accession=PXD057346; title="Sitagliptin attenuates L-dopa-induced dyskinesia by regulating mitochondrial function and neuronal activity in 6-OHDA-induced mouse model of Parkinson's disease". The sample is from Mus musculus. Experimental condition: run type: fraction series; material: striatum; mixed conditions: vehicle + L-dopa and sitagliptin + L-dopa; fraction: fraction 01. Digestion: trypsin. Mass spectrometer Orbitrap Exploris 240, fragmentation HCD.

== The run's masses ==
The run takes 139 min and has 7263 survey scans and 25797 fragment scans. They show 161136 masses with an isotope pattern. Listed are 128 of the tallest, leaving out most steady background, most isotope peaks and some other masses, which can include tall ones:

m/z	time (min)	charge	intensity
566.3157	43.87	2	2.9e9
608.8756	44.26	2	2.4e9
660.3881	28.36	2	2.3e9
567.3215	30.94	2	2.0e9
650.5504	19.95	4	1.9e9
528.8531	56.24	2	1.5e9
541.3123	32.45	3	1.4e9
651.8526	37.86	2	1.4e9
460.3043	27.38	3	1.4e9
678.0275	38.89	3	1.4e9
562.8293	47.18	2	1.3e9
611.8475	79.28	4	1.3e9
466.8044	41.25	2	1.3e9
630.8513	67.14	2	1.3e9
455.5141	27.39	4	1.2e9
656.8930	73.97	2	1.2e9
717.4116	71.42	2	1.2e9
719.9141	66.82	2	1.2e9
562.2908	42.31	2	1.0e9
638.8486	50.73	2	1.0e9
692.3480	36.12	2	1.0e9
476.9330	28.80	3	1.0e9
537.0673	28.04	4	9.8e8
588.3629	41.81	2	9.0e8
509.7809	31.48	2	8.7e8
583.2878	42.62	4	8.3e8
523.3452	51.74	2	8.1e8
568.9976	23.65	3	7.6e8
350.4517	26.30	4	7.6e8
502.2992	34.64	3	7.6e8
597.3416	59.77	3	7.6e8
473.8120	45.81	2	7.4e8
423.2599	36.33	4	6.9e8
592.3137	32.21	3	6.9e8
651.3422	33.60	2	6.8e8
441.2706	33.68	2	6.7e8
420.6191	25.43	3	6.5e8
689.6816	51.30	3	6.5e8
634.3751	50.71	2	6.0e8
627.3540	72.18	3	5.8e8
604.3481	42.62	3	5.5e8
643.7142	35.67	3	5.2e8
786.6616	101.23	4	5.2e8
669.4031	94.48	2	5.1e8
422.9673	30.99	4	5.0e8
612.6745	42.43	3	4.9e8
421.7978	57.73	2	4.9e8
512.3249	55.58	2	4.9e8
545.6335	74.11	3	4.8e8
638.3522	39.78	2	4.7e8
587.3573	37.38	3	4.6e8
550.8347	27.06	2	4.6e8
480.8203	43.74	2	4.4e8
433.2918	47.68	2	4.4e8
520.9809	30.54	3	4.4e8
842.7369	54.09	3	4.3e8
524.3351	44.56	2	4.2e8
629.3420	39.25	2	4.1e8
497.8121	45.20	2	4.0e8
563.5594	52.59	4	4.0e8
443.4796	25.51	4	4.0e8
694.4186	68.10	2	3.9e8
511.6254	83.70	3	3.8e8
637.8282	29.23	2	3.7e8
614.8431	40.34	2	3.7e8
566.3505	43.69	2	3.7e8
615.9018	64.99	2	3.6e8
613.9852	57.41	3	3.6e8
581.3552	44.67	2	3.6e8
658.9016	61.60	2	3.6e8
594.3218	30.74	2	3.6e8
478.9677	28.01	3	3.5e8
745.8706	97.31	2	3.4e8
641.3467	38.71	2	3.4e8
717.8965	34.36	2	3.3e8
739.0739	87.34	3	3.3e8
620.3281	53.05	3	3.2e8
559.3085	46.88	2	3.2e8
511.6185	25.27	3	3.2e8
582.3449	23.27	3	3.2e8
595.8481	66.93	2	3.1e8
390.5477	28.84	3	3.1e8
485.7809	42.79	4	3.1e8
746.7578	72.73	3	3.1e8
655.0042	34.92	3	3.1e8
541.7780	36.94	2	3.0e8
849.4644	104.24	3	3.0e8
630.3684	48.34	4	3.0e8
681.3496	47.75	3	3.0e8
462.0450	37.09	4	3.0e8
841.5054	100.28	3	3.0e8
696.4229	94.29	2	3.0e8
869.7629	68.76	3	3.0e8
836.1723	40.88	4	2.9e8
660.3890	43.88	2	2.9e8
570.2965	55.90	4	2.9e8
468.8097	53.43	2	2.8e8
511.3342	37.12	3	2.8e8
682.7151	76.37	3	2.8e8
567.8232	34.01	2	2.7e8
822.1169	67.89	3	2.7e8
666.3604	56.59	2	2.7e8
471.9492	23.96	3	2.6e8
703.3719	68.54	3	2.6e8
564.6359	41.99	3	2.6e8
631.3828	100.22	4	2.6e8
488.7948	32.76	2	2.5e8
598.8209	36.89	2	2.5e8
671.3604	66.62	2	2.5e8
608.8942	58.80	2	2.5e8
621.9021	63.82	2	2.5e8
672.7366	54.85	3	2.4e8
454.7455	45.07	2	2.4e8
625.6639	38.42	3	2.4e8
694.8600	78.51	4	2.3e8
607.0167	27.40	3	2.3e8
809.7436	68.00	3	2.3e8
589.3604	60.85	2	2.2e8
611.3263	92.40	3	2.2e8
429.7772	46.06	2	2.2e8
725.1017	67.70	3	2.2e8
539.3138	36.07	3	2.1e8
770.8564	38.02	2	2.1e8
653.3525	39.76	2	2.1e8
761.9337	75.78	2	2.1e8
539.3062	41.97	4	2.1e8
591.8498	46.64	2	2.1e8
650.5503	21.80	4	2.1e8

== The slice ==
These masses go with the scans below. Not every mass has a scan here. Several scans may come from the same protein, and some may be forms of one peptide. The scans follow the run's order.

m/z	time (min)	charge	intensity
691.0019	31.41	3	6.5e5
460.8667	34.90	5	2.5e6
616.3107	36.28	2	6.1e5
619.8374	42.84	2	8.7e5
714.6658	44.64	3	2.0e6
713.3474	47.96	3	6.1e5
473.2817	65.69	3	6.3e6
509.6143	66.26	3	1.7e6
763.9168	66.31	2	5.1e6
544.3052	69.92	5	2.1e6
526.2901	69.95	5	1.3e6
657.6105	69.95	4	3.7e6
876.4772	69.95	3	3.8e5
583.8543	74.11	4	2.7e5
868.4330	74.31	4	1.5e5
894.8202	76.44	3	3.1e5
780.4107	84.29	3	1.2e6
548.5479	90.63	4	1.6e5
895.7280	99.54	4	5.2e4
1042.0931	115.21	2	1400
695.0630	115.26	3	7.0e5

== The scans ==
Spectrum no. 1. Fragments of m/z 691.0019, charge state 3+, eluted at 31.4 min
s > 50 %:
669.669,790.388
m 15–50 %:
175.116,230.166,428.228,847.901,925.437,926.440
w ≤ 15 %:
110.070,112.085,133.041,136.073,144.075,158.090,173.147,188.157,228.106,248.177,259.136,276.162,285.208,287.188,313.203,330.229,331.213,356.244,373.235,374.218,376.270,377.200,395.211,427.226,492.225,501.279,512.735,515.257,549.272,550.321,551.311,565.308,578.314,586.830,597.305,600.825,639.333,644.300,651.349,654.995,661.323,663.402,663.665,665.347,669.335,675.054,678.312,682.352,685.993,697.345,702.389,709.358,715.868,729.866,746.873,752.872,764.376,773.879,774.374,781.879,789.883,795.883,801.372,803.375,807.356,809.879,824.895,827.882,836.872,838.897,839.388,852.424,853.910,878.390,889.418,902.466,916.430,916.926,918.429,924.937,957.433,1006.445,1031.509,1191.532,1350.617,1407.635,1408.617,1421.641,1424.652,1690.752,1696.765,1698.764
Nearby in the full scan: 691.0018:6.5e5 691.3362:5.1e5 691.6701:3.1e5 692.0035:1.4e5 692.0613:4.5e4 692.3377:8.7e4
Sequence: [TMT6plex]-M[Oxidation]N[Deamidated]SEK[TMT6plex]QAEEC[Carbamidomethyl]ITR
Estimated probability: 99%
Labelled peaks: y1 = 175.116, y2 = 276.162, y4 = 549.272, y5 = 678.312, y6 = 807.356, y7 = 878.390, y8 = 1006.445, y9++ = 682.352, y10++ = 746.873, y11++ = 790.388, y12++ = 847.901, b1 = 377.200, b2 = 492.225, b6++ = 597.305, b8++ = 697.345, y1-NH3 = 158.090, y2-NH3 = 259.136, y11-NH3++ = 781.879, y12-H2O++ = 838.897, y12-NH3++ = 839.388, b2-CH4SO = 428.228, b3-CH4SO = 515.257, b4-CH4SO = 644.300, b11-H2O++ = 889.418, parent-CH4SO+++ = 669.669, int(SEK[TMT6plex]Q) = 702.389, immonium R-NH3 = 112.085, immonium C(cam) = 133.041, whole tag = 230.166

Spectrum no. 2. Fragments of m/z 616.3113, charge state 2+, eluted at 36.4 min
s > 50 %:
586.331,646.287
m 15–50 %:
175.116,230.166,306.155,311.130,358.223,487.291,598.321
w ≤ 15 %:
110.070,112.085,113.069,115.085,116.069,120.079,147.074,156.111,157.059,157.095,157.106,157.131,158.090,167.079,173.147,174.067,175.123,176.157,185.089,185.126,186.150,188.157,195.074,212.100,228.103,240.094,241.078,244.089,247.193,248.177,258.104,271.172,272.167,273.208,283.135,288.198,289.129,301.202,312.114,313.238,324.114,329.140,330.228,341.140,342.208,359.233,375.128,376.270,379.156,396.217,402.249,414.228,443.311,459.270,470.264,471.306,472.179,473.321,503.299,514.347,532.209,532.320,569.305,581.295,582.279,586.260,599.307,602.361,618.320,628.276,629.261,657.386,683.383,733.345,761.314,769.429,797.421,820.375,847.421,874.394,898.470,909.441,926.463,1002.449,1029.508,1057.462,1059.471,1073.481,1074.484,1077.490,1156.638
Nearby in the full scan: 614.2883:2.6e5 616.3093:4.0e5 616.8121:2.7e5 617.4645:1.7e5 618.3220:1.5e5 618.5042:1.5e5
Sequence: [TMT6plex]-QLDPNEMR
Estimated probability: 99%
Labelled peaks: y1 = 175.116, y2 = 306.155, y5 = 646.287, y6 = 761.314, y7 = 874.394, b1 = 358.223, b2 = 471.306, b3 = 586.331, b4 = 683.383, b5 = 797.421, b6 = 926.463, y1-H2O = 157.106, y1-NH3 = 158.090, y2-NH3 = 289.129, y4-NH3 = 532.209, y5-H2O = 628.276, y5-NH3 = 629.261, b3-NH3 = 569.305, b6-NH3 = 909.441, a1 = 330.228, a2 = 443.311, a5 = 769.429, a6 = 898.470, int(PN) = 212.100, int(NE) = 244.089, int(PNE) = 341.140, int(NEM) = 375.128, int(PNEM) = 472.179, immonium R-NH3 = 112.085, whole tag = 230.166

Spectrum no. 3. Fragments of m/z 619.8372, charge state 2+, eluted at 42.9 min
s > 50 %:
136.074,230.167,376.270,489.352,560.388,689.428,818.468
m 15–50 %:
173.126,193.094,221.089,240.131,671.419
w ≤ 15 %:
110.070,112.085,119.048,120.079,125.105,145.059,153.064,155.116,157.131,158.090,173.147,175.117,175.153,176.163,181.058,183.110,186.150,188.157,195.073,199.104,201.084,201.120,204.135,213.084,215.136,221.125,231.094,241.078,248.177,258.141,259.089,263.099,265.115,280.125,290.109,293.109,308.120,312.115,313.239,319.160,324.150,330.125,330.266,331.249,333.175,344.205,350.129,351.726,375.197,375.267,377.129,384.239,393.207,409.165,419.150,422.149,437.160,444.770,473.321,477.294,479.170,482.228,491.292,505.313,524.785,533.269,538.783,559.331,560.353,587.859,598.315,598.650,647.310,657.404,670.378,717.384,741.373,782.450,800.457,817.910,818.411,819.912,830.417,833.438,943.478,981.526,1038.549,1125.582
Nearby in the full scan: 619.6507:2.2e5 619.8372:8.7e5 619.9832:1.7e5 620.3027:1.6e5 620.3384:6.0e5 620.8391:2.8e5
Sequence: LSGYEEALK[TMT6plex]
Estimated probability: 99%
Labelled peaks: y1 = 376.270, y2 = 489.352, y3 = 560.388, y4 = 689.428, y5 = 818.468, y6 = 981.526, y7 = 1038.549, y8 = 1125.582, b2 = 201.120, b3 = 258.141, y4-H2O = 671.419, y5-H2O = 800.457, b2-H2O = 183.110, b3-H2O = 240.131, a2 = 173.126, int(SG) = 145.059, int(GY-CO) = 193.094, int(EA) = 201.084, int(GY) = 221.089, int(EE-CO) = 231.094, int(EE-H2O) = 241.078, int(EE) = 259.089, int(YE-CO) = 265.115, int(SGY-H2O) = 290.109, int(YE) = 293.109, int(SGY) = 308.120, int(EEA-H2O) = 312.115, int(EEA) = 330.125, int(GYE) = 350.129, int(YEE) = 422.149, int(SGYE) = 437.160, int(GYEE) = 479.170, immonium Y = 136.074, whole tag = 230.167

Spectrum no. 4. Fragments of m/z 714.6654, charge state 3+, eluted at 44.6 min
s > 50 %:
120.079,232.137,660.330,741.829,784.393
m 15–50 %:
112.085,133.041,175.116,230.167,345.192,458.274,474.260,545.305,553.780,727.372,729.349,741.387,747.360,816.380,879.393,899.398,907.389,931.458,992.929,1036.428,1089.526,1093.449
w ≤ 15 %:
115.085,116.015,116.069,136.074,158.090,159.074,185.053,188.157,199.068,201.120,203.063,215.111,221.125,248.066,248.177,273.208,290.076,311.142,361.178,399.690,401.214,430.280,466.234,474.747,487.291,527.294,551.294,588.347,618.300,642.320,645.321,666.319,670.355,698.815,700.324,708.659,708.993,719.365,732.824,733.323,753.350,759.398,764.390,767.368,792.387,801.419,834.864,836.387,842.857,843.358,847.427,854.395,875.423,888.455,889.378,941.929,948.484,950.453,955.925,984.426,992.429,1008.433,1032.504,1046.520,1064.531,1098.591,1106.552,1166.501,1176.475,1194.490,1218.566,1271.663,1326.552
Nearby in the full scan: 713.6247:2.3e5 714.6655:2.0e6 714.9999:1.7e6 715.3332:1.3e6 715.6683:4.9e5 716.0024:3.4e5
Sequence: [TMT6plex]-DLSDSC[Carbamidomethyl]EGTFGGGRLEGR
Estimated probability: 99%
Labelled peaks: y1 = 175.116, y2 = 232.137, y3 = 361.178, y4 = 474.260, y8 = 801.419, y8++ = 401.214, y9 = 948.484, y9++ = 474.747, y11 = 1106.552, y11++ = 553.780, y12++ = 618.300, y14++ = 741.829, y16++ = 842.857, y17++ = 899.398, b1 = 345.192, b2 = 458.274, b3 = 545.305, b4 = 660.330, b5 = 747.360, b6 = 907.389, b7 = 1036.428, b8 = 1093.449, b9 = 1194.490, b14++ = 834.864, b16++ = 955.925, y1-NH3 = 158.090, y2-NH3 = 215.111, y6-NH3 = 670.355, y7-NH3 = 727.372, y8-NH3 = 784.393, y9-NH3 = 931.458, y9-NH3++ = 466.234, y10-NH3 = 1032.504, y11-NH3 = 1089.526, y12-NH3 = 1218.566, y14-H2O++ = 732.824, y14-NH3++ = 733.323, b3-H2O = 527.294, b4-H2O = 642.320, b5-H2O = 729.349, b6-H2O = 889.378, a2 = 430.280, a5 = 719.365, a6 = 879.393, a7 = 1008.433, a9 = 1166.501, parent-H2O+++ = 708.659, parent-NH3+++ = 708.993, int(GT) = 159.074, int(SD-H2O) = 185.053, int(LS) = 201.120, int(SD) = 203.063, int(SC[Carbamidomethyl]) = 248.066, int(C[Carbamidomethyl]E) = 290.076, immonium R-NH3 = 112.085, immonium F = 120.079, immonium C(cam) = 133.041, whole tag = 230.167, y16++ isotope = 843.358
Probable co-eluting peptide: [TMT6plex]-SAYDSTM[Oxidation]ETM[Oxidation]NYAQIR (3+, m/z 714.65): y4 = 487.291, b3 = 551.294, b4 = 666.319, b5 = 753.350, y6 = 764.390, b6 = 854.395

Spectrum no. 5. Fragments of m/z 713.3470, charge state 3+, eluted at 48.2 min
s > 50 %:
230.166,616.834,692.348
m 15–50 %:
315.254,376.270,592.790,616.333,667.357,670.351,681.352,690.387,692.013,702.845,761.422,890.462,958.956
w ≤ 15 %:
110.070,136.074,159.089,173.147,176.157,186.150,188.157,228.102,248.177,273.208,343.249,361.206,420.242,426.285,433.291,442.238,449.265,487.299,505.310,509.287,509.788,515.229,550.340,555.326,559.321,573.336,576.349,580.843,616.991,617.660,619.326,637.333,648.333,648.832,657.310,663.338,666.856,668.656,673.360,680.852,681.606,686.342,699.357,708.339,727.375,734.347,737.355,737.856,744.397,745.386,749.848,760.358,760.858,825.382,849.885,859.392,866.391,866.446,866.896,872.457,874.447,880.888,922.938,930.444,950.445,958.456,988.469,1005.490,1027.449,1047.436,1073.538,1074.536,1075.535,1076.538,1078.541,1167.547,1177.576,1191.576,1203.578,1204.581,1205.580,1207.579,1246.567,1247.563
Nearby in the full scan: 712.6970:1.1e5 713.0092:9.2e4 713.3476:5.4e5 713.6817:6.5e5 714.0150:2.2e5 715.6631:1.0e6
Sequence: [TMT6plex]-LM[Oxidation]EN[Deamidated]GRWDEANAEK[TMT6plex]
Estimated probability: 99%
Labelled peaks: y1 = 376.270, y2 = 505.310, y3 = 576.349, y4 = 690.387, y5 = 761.422, y6 = 890.462, y7 = 1005.490, y8 = 1191.576, y10++ = 702.845, y11++ = 760.358, b1 = 343.249, b3 = 619.326, b4 = 734.347, y2-H2O = 487.299, y3-NH3 = 559.321, y4-NH3 = 673.360, y5-NH3 = 744.397, y6-H2O = 872.457, y7-NH3 = 988.469, b2-CH4SO = 426.285, b3-CH4SO = 555.326, b4-CH4SO = 670.351, b5-CH4SO = 727.375, b6-NH3 = 930.444, a1 = 315.254, parent-CH4SO+++ = 692.013, int(N[Deamidated]GRW) = 515.229, immonium W = 159.089, whole tag = 230.166, parent-CH4SO+++ isotope = 692.348, y11++ isotope = 760.858

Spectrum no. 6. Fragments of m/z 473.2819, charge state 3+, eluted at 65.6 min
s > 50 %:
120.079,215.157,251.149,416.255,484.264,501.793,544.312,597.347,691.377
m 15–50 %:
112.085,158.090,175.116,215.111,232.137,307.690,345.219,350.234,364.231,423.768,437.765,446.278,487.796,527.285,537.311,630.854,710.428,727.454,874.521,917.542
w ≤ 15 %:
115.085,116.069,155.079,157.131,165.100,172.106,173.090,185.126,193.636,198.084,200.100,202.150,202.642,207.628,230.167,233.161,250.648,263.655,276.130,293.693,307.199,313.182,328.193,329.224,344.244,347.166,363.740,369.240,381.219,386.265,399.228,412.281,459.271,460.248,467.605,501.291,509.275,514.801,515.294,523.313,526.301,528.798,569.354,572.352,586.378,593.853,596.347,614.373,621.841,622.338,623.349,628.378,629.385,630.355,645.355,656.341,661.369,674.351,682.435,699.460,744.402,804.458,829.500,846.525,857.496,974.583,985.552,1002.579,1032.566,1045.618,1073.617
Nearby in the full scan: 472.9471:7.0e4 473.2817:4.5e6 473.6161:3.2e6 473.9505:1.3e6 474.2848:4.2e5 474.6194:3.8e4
Sequence: [TMT6plex]-RDLLFQALGR
Estimated probability: 99%
Labelled peaks: y1 = 175.116, y2 = 232.137, y3 = 345.219, y4 = 416.255, y5 = 544.312, y6 = 691.377, y7 = 804.458, y8 = 917.542, y8++ = 459.271, y9 = 1032.566, b1 = 386.265, b1++ = 193.636, b2 = 501.291, b2++ = 251.149, b3 = 614.373, b3++ = 307.690, b4 = 727.454, b4++ = 364.231, b5 = 874.521, b5++ = 437.765, b6 = 1002.579, b6++ = 501.793, b7 = 1073.617, b7++ = 537.311, b8++ = 593.853, y1-NH3 = 158.090, y2-NH3 = 215.111, y3-NH3 = 328.193, y4-NH3 = 399.228, y5-NH3 = 527.285, y6-NH3 = 674.351, b2-NH3 = 484.264, b3-NH3 = 597.347, b4-NH3 = 710.428, b5-NH3 = 857.496, b6-NH3 = 985.552, b7-NH3++ = 528.798, a3 = 586.378, a4 = 699.460, a5 = 846.525, a6 = 974.583, a7 = 1045.618, parent-NH3+++ = 467.605, int(AL-CO) = 157.131, int(QA-CO) = 172.106, int(AL) = 185.126, int(QA) = 200.100, int(FQ) = 276.130, int(QAL) = 313.182, int(FQA) = 347.166, int(LFQA) = 460.248, immonium R-NH3 = 112.085, immonium F = 120.079, whole tag = 230.167

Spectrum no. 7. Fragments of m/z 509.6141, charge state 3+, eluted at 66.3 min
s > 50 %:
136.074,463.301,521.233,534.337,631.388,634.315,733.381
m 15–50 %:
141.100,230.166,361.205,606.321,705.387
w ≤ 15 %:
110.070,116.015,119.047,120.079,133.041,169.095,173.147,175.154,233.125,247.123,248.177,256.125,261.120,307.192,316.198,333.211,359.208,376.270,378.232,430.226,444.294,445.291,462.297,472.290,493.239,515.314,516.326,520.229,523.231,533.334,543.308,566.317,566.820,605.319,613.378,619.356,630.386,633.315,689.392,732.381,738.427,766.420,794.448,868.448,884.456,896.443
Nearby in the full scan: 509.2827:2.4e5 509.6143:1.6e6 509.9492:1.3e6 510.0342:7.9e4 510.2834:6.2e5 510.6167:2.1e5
Sequence: [TMT6plex]-MC[Carbamidomethyl]LVYPASK[TMT6plex]
Estimated probability: 99%
Labelled peaks: y1 = 376.270, y2 = 463.301, y3 = 534.337, y4 = 631.388, y4++ = 316.198, y5 = 794.448, b1 = 361.205, b2 = 521.233, b3 = 634.315, b4 = 733.381, b5 = 896.443, y2-H2O = 445.291, y3-H2O = 516.326, y4-H2O = 613.378, y4-H2O++ = 307.192, a1 = 333.211, a2 = 493.239, a3 = 606.321, a4 = 705.387, a5 = 868.448, int(PA-CO) = 141.100, int(PA) = 169.095, int(YP-CO) = 233.125, int(PAS) = 256.125, int(YP) = 261.120, immonium C(cam) = 133.041, immonium Y = 136.074, whole tag = 230.166

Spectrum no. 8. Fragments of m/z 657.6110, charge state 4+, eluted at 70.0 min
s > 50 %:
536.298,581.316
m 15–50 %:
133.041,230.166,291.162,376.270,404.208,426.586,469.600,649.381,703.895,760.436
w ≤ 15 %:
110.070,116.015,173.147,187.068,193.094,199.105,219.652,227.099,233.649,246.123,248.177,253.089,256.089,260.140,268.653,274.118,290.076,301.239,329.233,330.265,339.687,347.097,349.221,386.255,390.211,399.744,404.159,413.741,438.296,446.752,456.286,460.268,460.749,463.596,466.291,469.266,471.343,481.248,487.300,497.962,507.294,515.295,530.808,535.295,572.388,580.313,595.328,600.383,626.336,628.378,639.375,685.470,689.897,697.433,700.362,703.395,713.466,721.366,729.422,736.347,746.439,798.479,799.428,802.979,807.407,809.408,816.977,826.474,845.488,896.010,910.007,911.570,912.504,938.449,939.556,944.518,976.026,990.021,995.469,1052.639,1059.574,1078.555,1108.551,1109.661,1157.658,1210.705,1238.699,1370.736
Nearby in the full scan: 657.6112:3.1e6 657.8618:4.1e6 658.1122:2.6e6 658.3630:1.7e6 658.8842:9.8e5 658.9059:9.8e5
Sequence: [TMT6plex]-VHDPEIK[TMT6plex]EIIGEC[Carbamidomethyl]IC[Carbamidomethyl]K[TMT6plex]
Estimated probability: 99%
Labelled peaks: y1 = 376.270, y2 = 536.298, y2++ = 268.653, y3 = 649.381, y4 = 809.408, y5 = 938.449, y6 = 995.469, y7 = 1108.551, b1 = 329.233, b2 = 466.291, b2++ = 233.649, b3 = 581.316, b3++ = 291.162, b4++ = 339.687, b5 = 807.407, b5++ = 404.208, b6++ = 460.749, b7++ = 639.375, b7+++ = 426.586, b8++ = 703.895, b8+++ = 469.600, b9++ = 760.436, b9+++ = 507.294, b10++ = 816.977, b11++ = 845.488, b12++ = 910.007, b13++ = 990.021, y2-NH3++ = 260.140, a1 = 301.239, a2 = 438.296, int(GE) = 187.068, int(PE-CO) = 199.105, int(PE) = 227.099, int(C[Carbamidomethyl]I-CO) = 246.123, int(HD) = 253.089, int(C[Carbamidomethyl]I) = 274.118, int(EC[Carbamidomethyl]) = 290.076, int(GEC[Carbamidomethyl]) = 347.097, int(IK[TMT6plex]) = 471.343, int(K[TMT6plex]E) = 487.300, int(EIK[TMT6plex]) = 600.383, int(PEIK[TMT6plex]) = 697.433, int(IK[TMT6plex]EI) = 713.466, int(EIK[TMT6plex]E) = 729.422, int(PEIK[TMT6plex]E) = 826.474, int(PEIK[TMT6plex]EI) = 939.556, immonium H = 110.070, immonium C(cam) = 133.041, whole tag = 230.166

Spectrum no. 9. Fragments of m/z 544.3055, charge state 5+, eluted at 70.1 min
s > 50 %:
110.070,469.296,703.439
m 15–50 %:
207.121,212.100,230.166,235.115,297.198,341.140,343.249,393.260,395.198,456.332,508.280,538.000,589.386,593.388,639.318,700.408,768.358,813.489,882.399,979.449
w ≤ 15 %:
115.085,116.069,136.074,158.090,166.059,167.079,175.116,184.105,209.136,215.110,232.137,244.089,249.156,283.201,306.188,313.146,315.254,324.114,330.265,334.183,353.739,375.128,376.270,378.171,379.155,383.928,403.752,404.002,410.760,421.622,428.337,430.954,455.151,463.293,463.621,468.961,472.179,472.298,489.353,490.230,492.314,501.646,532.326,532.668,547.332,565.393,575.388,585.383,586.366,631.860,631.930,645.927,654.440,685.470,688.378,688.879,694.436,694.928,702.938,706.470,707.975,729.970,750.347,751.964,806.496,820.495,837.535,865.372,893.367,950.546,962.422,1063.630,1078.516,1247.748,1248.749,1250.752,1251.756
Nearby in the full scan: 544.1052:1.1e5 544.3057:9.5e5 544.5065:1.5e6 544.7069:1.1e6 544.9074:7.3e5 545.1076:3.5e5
Sequence: [TMT6plex]-LIHLNK[TMT6plex]IDPHVPNEMLYGR
Estimated probability: 99%
Labelled peaks: y1 = 175.116, y2 = 232.137, y3 = 395.198, y4 = 508.280, y5 = 639.318, y6 = 768.358, y7 = 882.399, y8 = 979.449, y8++ = 490.230, y9 = 1078.516, b1 = 343.249, b2 = 456.332, b3 = 593.388, b3++ = 297.198, b4 = 706.470, b4++ = 353.739, b5++ = 410.760, b6++ = 589.386, b6+++ = 393.260, b7++ = 645.927, b7+++ = 430.954, b8++ = 703.439, b8+++ = 469.296, b9++ = 751.964, b9+++ = 501.646, b10++ = 820.495, b10+++ = 547.332, y1-NH3 = 158.090, y2-NH3 = 215.110, y3-NH3 = 378.171, y6-H2O = 750.347, y7-NH3 = 865.372, y8-NH3 = 962.422, b8-H2O++ = 694.436, b8-NH3++ = 694.928, a1 = 315.254, a2 = 428.337, a3 = 565.393, int(PN-CO) = 184.105, int(PH-CO) = 207.121, int(PN) = 212.100, int(PH) = 235.115, int(NE) = 244.089, int(PHV) = 334.183, int(PNE) = 341.140, int(NEM) = 375.128, int(PNEM) = 472.179, int(NK[TMT6plex]) = 472.298, int(LNK[TMT6plex]) = 585.383, int(K[TMT6plex]ID) = 586.366, int(NK[TMT6plex]ID) = 700.408, immonium H = 110.070, immonium Y = 136.074, whole tag = 230.166

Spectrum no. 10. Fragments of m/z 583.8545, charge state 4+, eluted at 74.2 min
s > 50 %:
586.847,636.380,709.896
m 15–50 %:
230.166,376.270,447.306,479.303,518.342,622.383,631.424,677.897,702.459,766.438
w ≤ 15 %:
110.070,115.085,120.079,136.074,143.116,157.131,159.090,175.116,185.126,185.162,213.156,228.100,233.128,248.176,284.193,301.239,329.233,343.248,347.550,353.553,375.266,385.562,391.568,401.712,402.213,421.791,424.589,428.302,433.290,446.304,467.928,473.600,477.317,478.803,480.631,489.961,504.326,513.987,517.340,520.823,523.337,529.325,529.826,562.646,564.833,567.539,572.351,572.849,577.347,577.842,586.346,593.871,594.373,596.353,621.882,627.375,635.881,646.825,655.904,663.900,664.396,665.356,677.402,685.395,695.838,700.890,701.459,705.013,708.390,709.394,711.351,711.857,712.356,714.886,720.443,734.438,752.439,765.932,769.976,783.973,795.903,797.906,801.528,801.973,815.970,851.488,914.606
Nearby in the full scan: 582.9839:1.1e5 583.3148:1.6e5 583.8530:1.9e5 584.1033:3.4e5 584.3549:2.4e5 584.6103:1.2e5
Sequence: [TMT6plex]-VVGK[TMT6plex]DTNVM[Oxidation]LVALAAK[TMT6plex]
Estimated probability: 99%
Labelled peaks: y1 = 376.270, y2 = 447.306, y3 = 518.342, y4 = 631.424, y5 = 702.459, y6 = 801.528, y7 = 914.606, b1 = 329.233, b2 = 428.302, b4++ = 421.791, b5++ = 479.303, b6++ = 529.826, b7++ = 586.847, b8++ = 636.380, b9++ = 709.896, b10++ = 766.438, b11++ = 815.970, b12++ = 851.488, y9-NH3++ = 572.351, b6-H2O++ = 520.823, b7-H2O++ = 577.842, b8-H2O++ = 627.375, b9-H2O++ = 700.890, a1 = 301.239, int(AL-CO) = 157.131, int(AL) = 185.126, int(LV-CO) = 185.162, int(LV) = 213.156, int(LVA) = 284.193, whole tag = 230.166

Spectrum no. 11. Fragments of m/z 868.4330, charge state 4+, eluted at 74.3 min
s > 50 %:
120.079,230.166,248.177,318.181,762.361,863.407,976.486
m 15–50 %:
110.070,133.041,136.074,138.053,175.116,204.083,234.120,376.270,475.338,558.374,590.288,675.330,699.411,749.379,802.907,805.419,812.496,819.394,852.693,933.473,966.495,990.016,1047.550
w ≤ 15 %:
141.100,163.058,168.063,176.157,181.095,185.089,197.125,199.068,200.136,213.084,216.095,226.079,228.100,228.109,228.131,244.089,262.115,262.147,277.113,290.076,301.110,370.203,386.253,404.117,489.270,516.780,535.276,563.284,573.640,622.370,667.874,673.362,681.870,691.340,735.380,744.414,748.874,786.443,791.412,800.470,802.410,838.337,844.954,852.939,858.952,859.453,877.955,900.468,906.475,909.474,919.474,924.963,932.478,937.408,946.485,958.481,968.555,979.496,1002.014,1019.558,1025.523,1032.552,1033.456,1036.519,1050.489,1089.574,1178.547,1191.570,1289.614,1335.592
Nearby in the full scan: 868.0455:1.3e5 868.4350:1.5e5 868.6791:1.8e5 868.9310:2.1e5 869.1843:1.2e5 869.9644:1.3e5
Sequence: NFGEEK[TMT6plex]IPQSHIQQIC[Carbamidomethyl]ENILTSGENLSR
Estimated probability: 90%
Labelled peaks: y1 = 175.116, y2 = 262.147, y4 = 489.270, y6 = 675.330, y7 = 762.361, y8 = 863.407, y9 = 976.486, y10 = 1089.574, b2 = 262.115, b7 = 1047.550, b11++ = 748.874, b12++ = 805.419, b14++ = 933.473, b15++ = 990.016, b18++ = 1191.570, y9-H2O = 958.481, b14-NH3++ = 924.963, a2 = 234.120, a7 = 1019.558, int(GEN) = 301.110, int(IQQ) = 370.203, int(C[Carbamidomethyl]EN) = 404.117, int(PQSHI) = 563.284, int(GEEK[TMT6plex]) = 673.362, int(PQSHIQ) = 691.340, immonium H = 110.070, immonium F = 120.079, immonium C(cam) = 133.041, whole tag = 230.166, b11++ isotope = 749.379

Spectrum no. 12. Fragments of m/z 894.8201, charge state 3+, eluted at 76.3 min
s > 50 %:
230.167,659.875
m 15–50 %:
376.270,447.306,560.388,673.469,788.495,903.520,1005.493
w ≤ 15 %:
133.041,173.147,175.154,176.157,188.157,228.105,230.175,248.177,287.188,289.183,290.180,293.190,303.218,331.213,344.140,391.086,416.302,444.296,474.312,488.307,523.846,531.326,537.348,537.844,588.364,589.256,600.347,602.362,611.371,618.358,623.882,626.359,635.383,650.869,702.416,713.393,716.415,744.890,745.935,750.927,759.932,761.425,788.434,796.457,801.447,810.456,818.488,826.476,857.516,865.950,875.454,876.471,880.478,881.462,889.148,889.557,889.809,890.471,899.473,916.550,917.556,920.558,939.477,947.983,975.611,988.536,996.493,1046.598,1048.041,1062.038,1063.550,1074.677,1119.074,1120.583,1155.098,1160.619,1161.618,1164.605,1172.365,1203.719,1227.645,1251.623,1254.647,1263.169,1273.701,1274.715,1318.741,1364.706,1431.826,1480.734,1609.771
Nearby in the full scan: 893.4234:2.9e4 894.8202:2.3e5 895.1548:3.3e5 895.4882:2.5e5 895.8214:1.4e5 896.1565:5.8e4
Sequence: [TMT6plex]-TLSSK[TMT6plex]VEDLSTC[Carbamidomethyl]N[Deamidated]DLIAK[TMT6plex]
Estimated probability: 99%
Labelled peaks: y1 = 376.270, y2 = 447.306, y3 = 560.388, y4 = 673.469, y5 = 788.495, y6 = 903.520, y7 = 1063.550, y8 = 1164.605, y9 = 1251.623, y10 = 1364.706, b1 = 331.213, b2 = 444.296, b3 = 531.326, b4 = 618.358, b5 = 975.611, b5++ = 488.307, b6 = 1074.677, b6++ = 537.844, b7 = 1203.719, b7++ = 602.362, b8 = 1318.741, b8++ = 659.875, b9 = 1431.826, b9++ = 716.415, b10++ = 759.932, b11++ = 810.456, b12++ = 890.471, b13++ = 947.983, b14++ = 1005.493, b15++ = 1062.038, b4-H2O = 600.347, b8-H2O++ = 650.869, b10-H2O++ = 750.927, b11-H2O++ = 801.447, b12-H2O++ = 881.462, b14-H2O++ = 996.493, a1 = 303.218, a2 = 416.302, parent-NH3+++ = 889.148, int(VED) = 344.140, int(C[Carbamidomethyl]N[Deamidated]D) = 391.086, immonium C(cam) = 133.041, whole tag = 230.167

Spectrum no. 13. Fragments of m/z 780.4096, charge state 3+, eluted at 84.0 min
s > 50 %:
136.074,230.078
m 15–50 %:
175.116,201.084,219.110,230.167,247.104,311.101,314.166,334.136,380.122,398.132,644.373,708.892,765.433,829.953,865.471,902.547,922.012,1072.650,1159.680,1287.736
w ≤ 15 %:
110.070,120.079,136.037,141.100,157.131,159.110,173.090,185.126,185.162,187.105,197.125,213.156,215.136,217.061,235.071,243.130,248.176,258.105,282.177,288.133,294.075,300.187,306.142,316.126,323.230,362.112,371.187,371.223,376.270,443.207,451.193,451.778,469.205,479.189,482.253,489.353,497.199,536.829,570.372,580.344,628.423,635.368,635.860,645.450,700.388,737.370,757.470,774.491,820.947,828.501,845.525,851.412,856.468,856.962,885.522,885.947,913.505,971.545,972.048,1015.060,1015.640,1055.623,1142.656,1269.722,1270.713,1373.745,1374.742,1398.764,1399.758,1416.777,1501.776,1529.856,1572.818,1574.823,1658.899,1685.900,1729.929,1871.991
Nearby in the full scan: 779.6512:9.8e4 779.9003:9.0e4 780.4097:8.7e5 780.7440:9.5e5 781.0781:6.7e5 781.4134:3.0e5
Sequence: YM[Oxidation]SVIAELEQSGLGAELK[TMT6plex]R
Estimated probability: 99%
Labelled peaks: y1 = 175.116, y3 = 645.450, y3++ = 323.230, y4 = 774.491, y5 = 845.525, y6 = 902.547, y6++ = 451.778, y8 = 1072.650, y8++ = 536.829, y9 = 1159.680, y9++ = 580.344, y10 = 1287.736, y10++ = 644.373, y11 = 1416.777, y11++ = 708.892, y12 = 1529.856, y12++ = 765.433, y13 = 1658.899, y13++ = 829.953, y14 = 1729.929, y14++ = 865.471, y15++ = 922.012, y16++ = 971.545, y17++ = 1015.060, b2 = 311.101, b3 = 398.132, b4 = 497.199, y3-NH3 = 628.423, y4-NH3 = 757.470, y5-NH3 = 828.501, y6-NH3 = 885.522, y8-NH3 = 1055.623, y9-NH3 = 1142.656, y10-H2O = 1269.722, y10-NH3 = 1270.713, y10-H2O++ = 635.368, y10-NH3++ = 635.860, y11-H2O = 1398.764, y11-NH3 = 1399.758, y13-H2O++ = 820.947, y14-H2O++ = 856.468, y14-NH3++ = 856.962, y15-NH3++ = 913.505, b2-CH4SO = 247.104, b3-CH4SO = 334.136, b3-H2O = 380.122, b4-H2O = 479.189, a4 = 469.205, int(IA-CO) = 157.131, int(SV-CO) = 159.110, int(AE-CO) = 173.090, int(IA) = 185.126, int(VI-CO) = 185.162, int(SV) = 187.105, int(AE) = 201.084, int(VI) = 213.156, int(EL-CO) = 215.136, int(M[Oxidation]S-H2O) = 217.061, int(M[Oxidation]S) = 235.071, int(EL) = 243.130, int(EQ) = 258.105, int(SVI-H2O) = 282.177, int(SVI) = 300.187, int(IAE) = 314.166, int(LEQ) = 371.187, int(SVIA) = 371.223, int(AELE) = 443.207, immonium Y = 136.074, whole tag = 230.167, y16++ isotope = 972.048

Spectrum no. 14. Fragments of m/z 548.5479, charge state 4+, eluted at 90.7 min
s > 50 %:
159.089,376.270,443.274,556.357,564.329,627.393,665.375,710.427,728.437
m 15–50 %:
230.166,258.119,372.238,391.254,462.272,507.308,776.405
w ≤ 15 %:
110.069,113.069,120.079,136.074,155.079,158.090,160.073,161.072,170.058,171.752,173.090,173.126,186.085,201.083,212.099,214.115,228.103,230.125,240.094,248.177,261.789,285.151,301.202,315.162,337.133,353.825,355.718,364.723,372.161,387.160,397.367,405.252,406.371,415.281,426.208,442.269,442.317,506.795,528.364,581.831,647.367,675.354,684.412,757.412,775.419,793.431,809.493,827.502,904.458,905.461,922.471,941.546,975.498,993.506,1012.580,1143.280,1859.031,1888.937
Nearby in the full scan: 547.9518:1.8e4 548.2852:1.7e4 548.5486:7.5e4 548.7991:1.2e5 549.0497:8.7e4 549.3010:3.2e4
Sequence: [TMT6plex]-AAALATVNAWAEQTGMK[TMT6plex]
Estimated probability: 99%
Labelled peaks: y1 = 376.270, y2 = 507.308, y3 = 564.329, y4 = 665.375, y5 = 793.431, y6 = 922.471, y7 = 993.506, b1 = 301.202, b2 = 372.238, b3 = 443.274, b4 = 556.357, b5 = 627.393, b6 = 728.437, b7 = 827.502, b8 = 941.546, b9 = 1012.580, y4-H2O = 647.367, y5-H2O = 775.419, y5-NH3 = 776.405, y6-H2O = 904.458, y7-H2O = 975.498, b6-H2O = 710.427, b7-H2O = 809.493, a3 = 415.281, a4 = 528.364, int(AT-H2O) = 155.079, int(NA-CO) = 158.090, int(AT) = 173.090, int(NA) = 186.085, int(AE) = 201.083, int(VN) = 214.115, int(AW-CO) = 230.125, int(AW) = 258.119, int(VNA) = 285.151, int(TVN) = 315.162, int(NAW) = 372.161, int(WAE) = 387.160, immonium W = 159.089, whole tag = 230.166

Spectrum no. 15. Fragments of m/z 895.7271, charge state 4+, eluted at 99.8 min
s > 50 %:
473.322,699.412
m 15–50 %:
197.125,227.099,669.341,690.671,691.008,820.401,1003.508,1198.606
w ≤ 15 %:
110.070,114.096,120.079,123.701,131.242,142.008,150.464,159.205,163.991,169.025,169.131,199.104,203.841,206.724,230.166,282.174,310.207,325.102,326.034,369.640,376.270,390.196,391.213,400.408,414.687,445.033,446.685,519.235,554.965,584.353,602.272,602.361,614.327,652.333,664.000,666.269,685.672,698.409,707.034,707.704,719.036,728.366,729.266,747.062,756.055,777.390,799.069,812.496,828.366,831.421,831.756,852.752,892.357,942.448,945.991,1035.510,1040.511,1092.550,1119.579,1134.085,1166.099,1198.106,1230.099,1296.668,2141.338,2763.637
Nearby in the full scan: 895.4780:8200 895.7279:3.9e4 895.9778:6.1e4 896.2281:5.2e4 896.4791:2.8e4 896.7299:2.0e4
Sequence: [TMT6plex]-C[Carbamidomethyl]EM[Oxidation]PELVQHK[TMT6plex]LDDIFEPVLIPEPK[TMT6plex]
Estimated probability: 99%
Labelled peaks: y1 = 376.270, y2 = 473.322, y3 = 602.361, y4 = 699.412, y5 = 812.496, b1 = 390.196, b2 = 519.235, b3 = 666.269, b5 = 892.357, b12+++ = 652.333, b13++ = 1035.510, b13+++ = 690.671, b14+++ = 728.366, b15+++ = 777.390, b16++ = 1230.099, b16+++ = 820.401, b17+++ = 852.752, y3-H2O = 584.353, b3-CH4SO = 602.272, b5-CH4SO = 828.366, b7-CH4SO = 1040.511, int(PV-CO) = 169.131, int(PV) = 197.125, int(PE-CO) = 199.104, int(PE) = 227.099, int(PVL) = 310.207, immonium H = 110.070, immonium F = 120.079, whole tag = 230.166, b13+++ isotope = 691.008

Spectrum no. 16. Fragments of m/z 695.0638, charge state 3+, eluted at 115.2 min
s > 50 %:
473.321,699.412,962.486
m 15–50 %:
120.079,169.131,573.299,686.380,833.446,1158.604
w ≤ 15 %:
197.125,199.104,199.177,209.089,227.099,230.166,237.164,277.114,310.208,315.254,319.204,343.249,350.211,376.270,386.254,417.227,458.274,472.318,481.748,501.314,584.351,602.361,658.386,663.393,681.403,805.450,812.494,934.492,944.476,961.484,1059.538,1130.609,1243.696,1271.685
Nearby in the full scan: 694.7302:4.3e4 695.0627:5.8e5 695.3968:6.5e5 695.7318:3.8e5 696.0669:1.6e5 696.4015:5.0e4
Compared with scan 15, this peptide measures about 1496.71 Da lighter. Recurring here: that scan's y1, y2, y3, y4 and y5.
Sequence: [TMT6plex]-LDDIFEPVLIPEPK[TMT6plex]
Estimated probability: 99%
Labelled peaks: y1 = 376.270, y2 = 473.321, y2++ = 237.164, y3 = 602.361, y4 = 699.412, y4++ = 350.211, y5 = 812.494, b1 = 343.249, b2 = 458.274, b3 = 573.299, b4 = 686.380, b5 = 833.446, b6 = 962.486, b7 = 1059.538, b8 = 1158.604, b9 = 1271.685, y3-H2O = 584.351, y4-H2O = 681.403, b6-H2O = 944.476, a1 = 315.254, a4 = 658.386, a5 = 805.450, a6 = 934.492, a8 = 1130.609, a9 = 1243.696, int(PV-CO) = 169.131, int(PV) = 197.125, int(EP-CO) = 199.104, int(EP-H2O) = 209.089, int(EP) = 227.099, int(FE) = 277.114, int(PVL) = 310.208, immonium F = 120.079, whole tag = 230.166

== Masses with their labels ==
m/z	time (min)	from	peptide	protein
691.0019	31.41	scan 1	[TMT6plex]-M[Oxidation]N[Deamidated]SEK[TMT6plex]QAEEC[Carbamidomethyl]ITR	Lancl1
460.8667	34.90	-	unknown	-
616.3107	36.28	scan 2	[TMT6plex]-QLDPNEMR	Sacs
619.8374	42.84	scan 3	LSGYEEALK[TMT6plex]	Ckap5
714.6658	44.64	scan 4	[TMT6plex]-DLSDSC[Carbamidomethyl]EGTFGGGRLEGR	Wnk2
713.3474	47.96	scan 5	[TMT6plex]-LM[Oxidation]EN[Deamidated]GRWDEANAEK[TMT6plex]	Osbp
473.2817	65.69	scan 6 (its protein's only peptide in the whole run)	[TMT6plex]-RDLLFQALGR	Farsb (rests on one peptide)
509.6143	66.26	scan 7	[TMT6plex]-MC[Carbamidomethyl]LVYPASK[TMT6plex]	Ckap5
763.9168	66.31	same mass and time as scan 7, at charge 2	[TMT6plex]-MC[Carbamidomethyl]LVYPASK[TMT6plex]	Ckap5
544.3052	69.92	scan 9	[TMT6plex]-LIHLNK[TMT6plex]IDPHVPNEMLYGR	Lancl1
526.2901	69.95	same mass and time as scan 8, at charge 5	[TMT6plex]-VHDPEIK[TMT6plex]EIIGEC[Carbamidomethyl]IC[Carbamidomethyl]K[TMT6plex]	Wnk2
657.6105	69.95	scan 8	[TMT6plex]-VHDPEIK[TMT6plex]EIIGEC[Carbamidomethyl]IC[Carbamidomethyl]K[TMT6plex]	Wnk2
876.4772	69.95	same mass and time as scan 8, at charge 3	[TMT6plex]-VHDPEIK[TMT6plex]EIIGEC[Carbamidomethyl]IC[Carbamidomethyl]K[TMT6plex]	Wnk2
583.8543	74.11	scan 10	[TMT6plex]-VVGK[TMT6plex]DTNVM[Oxidation]LVALAAK[TMT6plex]	Ckap5
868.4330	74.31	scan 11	NFGEEK[TMT6plex]IPQSHIQQIC[Carbamidomethyl]ENILTSGENLSR	Lancl1
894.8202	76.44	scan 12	[TMT6plex]-TLSSK[TMT6plex]VEDLSTC[Carbamidomethyl]N[Deamidated]DLIAK[TMT6plex]	Osbp
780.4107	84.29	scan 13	YM[Oxidation]SVIAELEQSGLGAELK[TMT6plex]R	Atpaf1
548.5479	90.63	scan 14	[TMT6plex]-AAALATVNAWAEQTGMK[TMT6plex]	Ckap5
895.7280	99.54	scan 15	[TMT6plex]-C[Carbamidomethyl]EM[Oxidation]PELVQHK[TMT6plex]LDDIFEPVLIPEPK[TMT6plex]	Ckap5
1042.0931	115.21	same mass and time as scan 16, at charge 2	[TMT6plex]-LDDIFEPVLIPEPK[TMT6plex]	Ckap5
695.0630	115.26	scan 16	[TMT6plex]-LDDIFEPVLIPEPK[TMT6plex]	Ckap5

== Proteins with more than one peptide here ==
- Scans 1, 9 and 11: 3 peptides of Glutathione S-transferase LANCL1 (Lancl1, O89112). These scans cover residues 124-155 and 168-195 of its 399 residues.
- Scans 3, 7, 10, 14, 15 and 16: 6 peptides of Cytoskeleton-associated protein 5 (Ckap5, A2AGT5). These scans cover residues 25-33, 327-342, 959-975, 1316-1324 and 1500-1523 of its 2032 residues.
- Scans 4 and 8: 2 peptides of Serine/threonine-protein kinase WNK2 (Wnk2, Q3UH66). These scans cover residues 421-436 and 1096-1113 of its 2149 residues.
- Scans 5 and 12: 2 peptides of Oxysterol-binding protein 1 (Osbp, Q3B7Z2). These scans cover residues 211-228 and 721-734 of its 805 residues.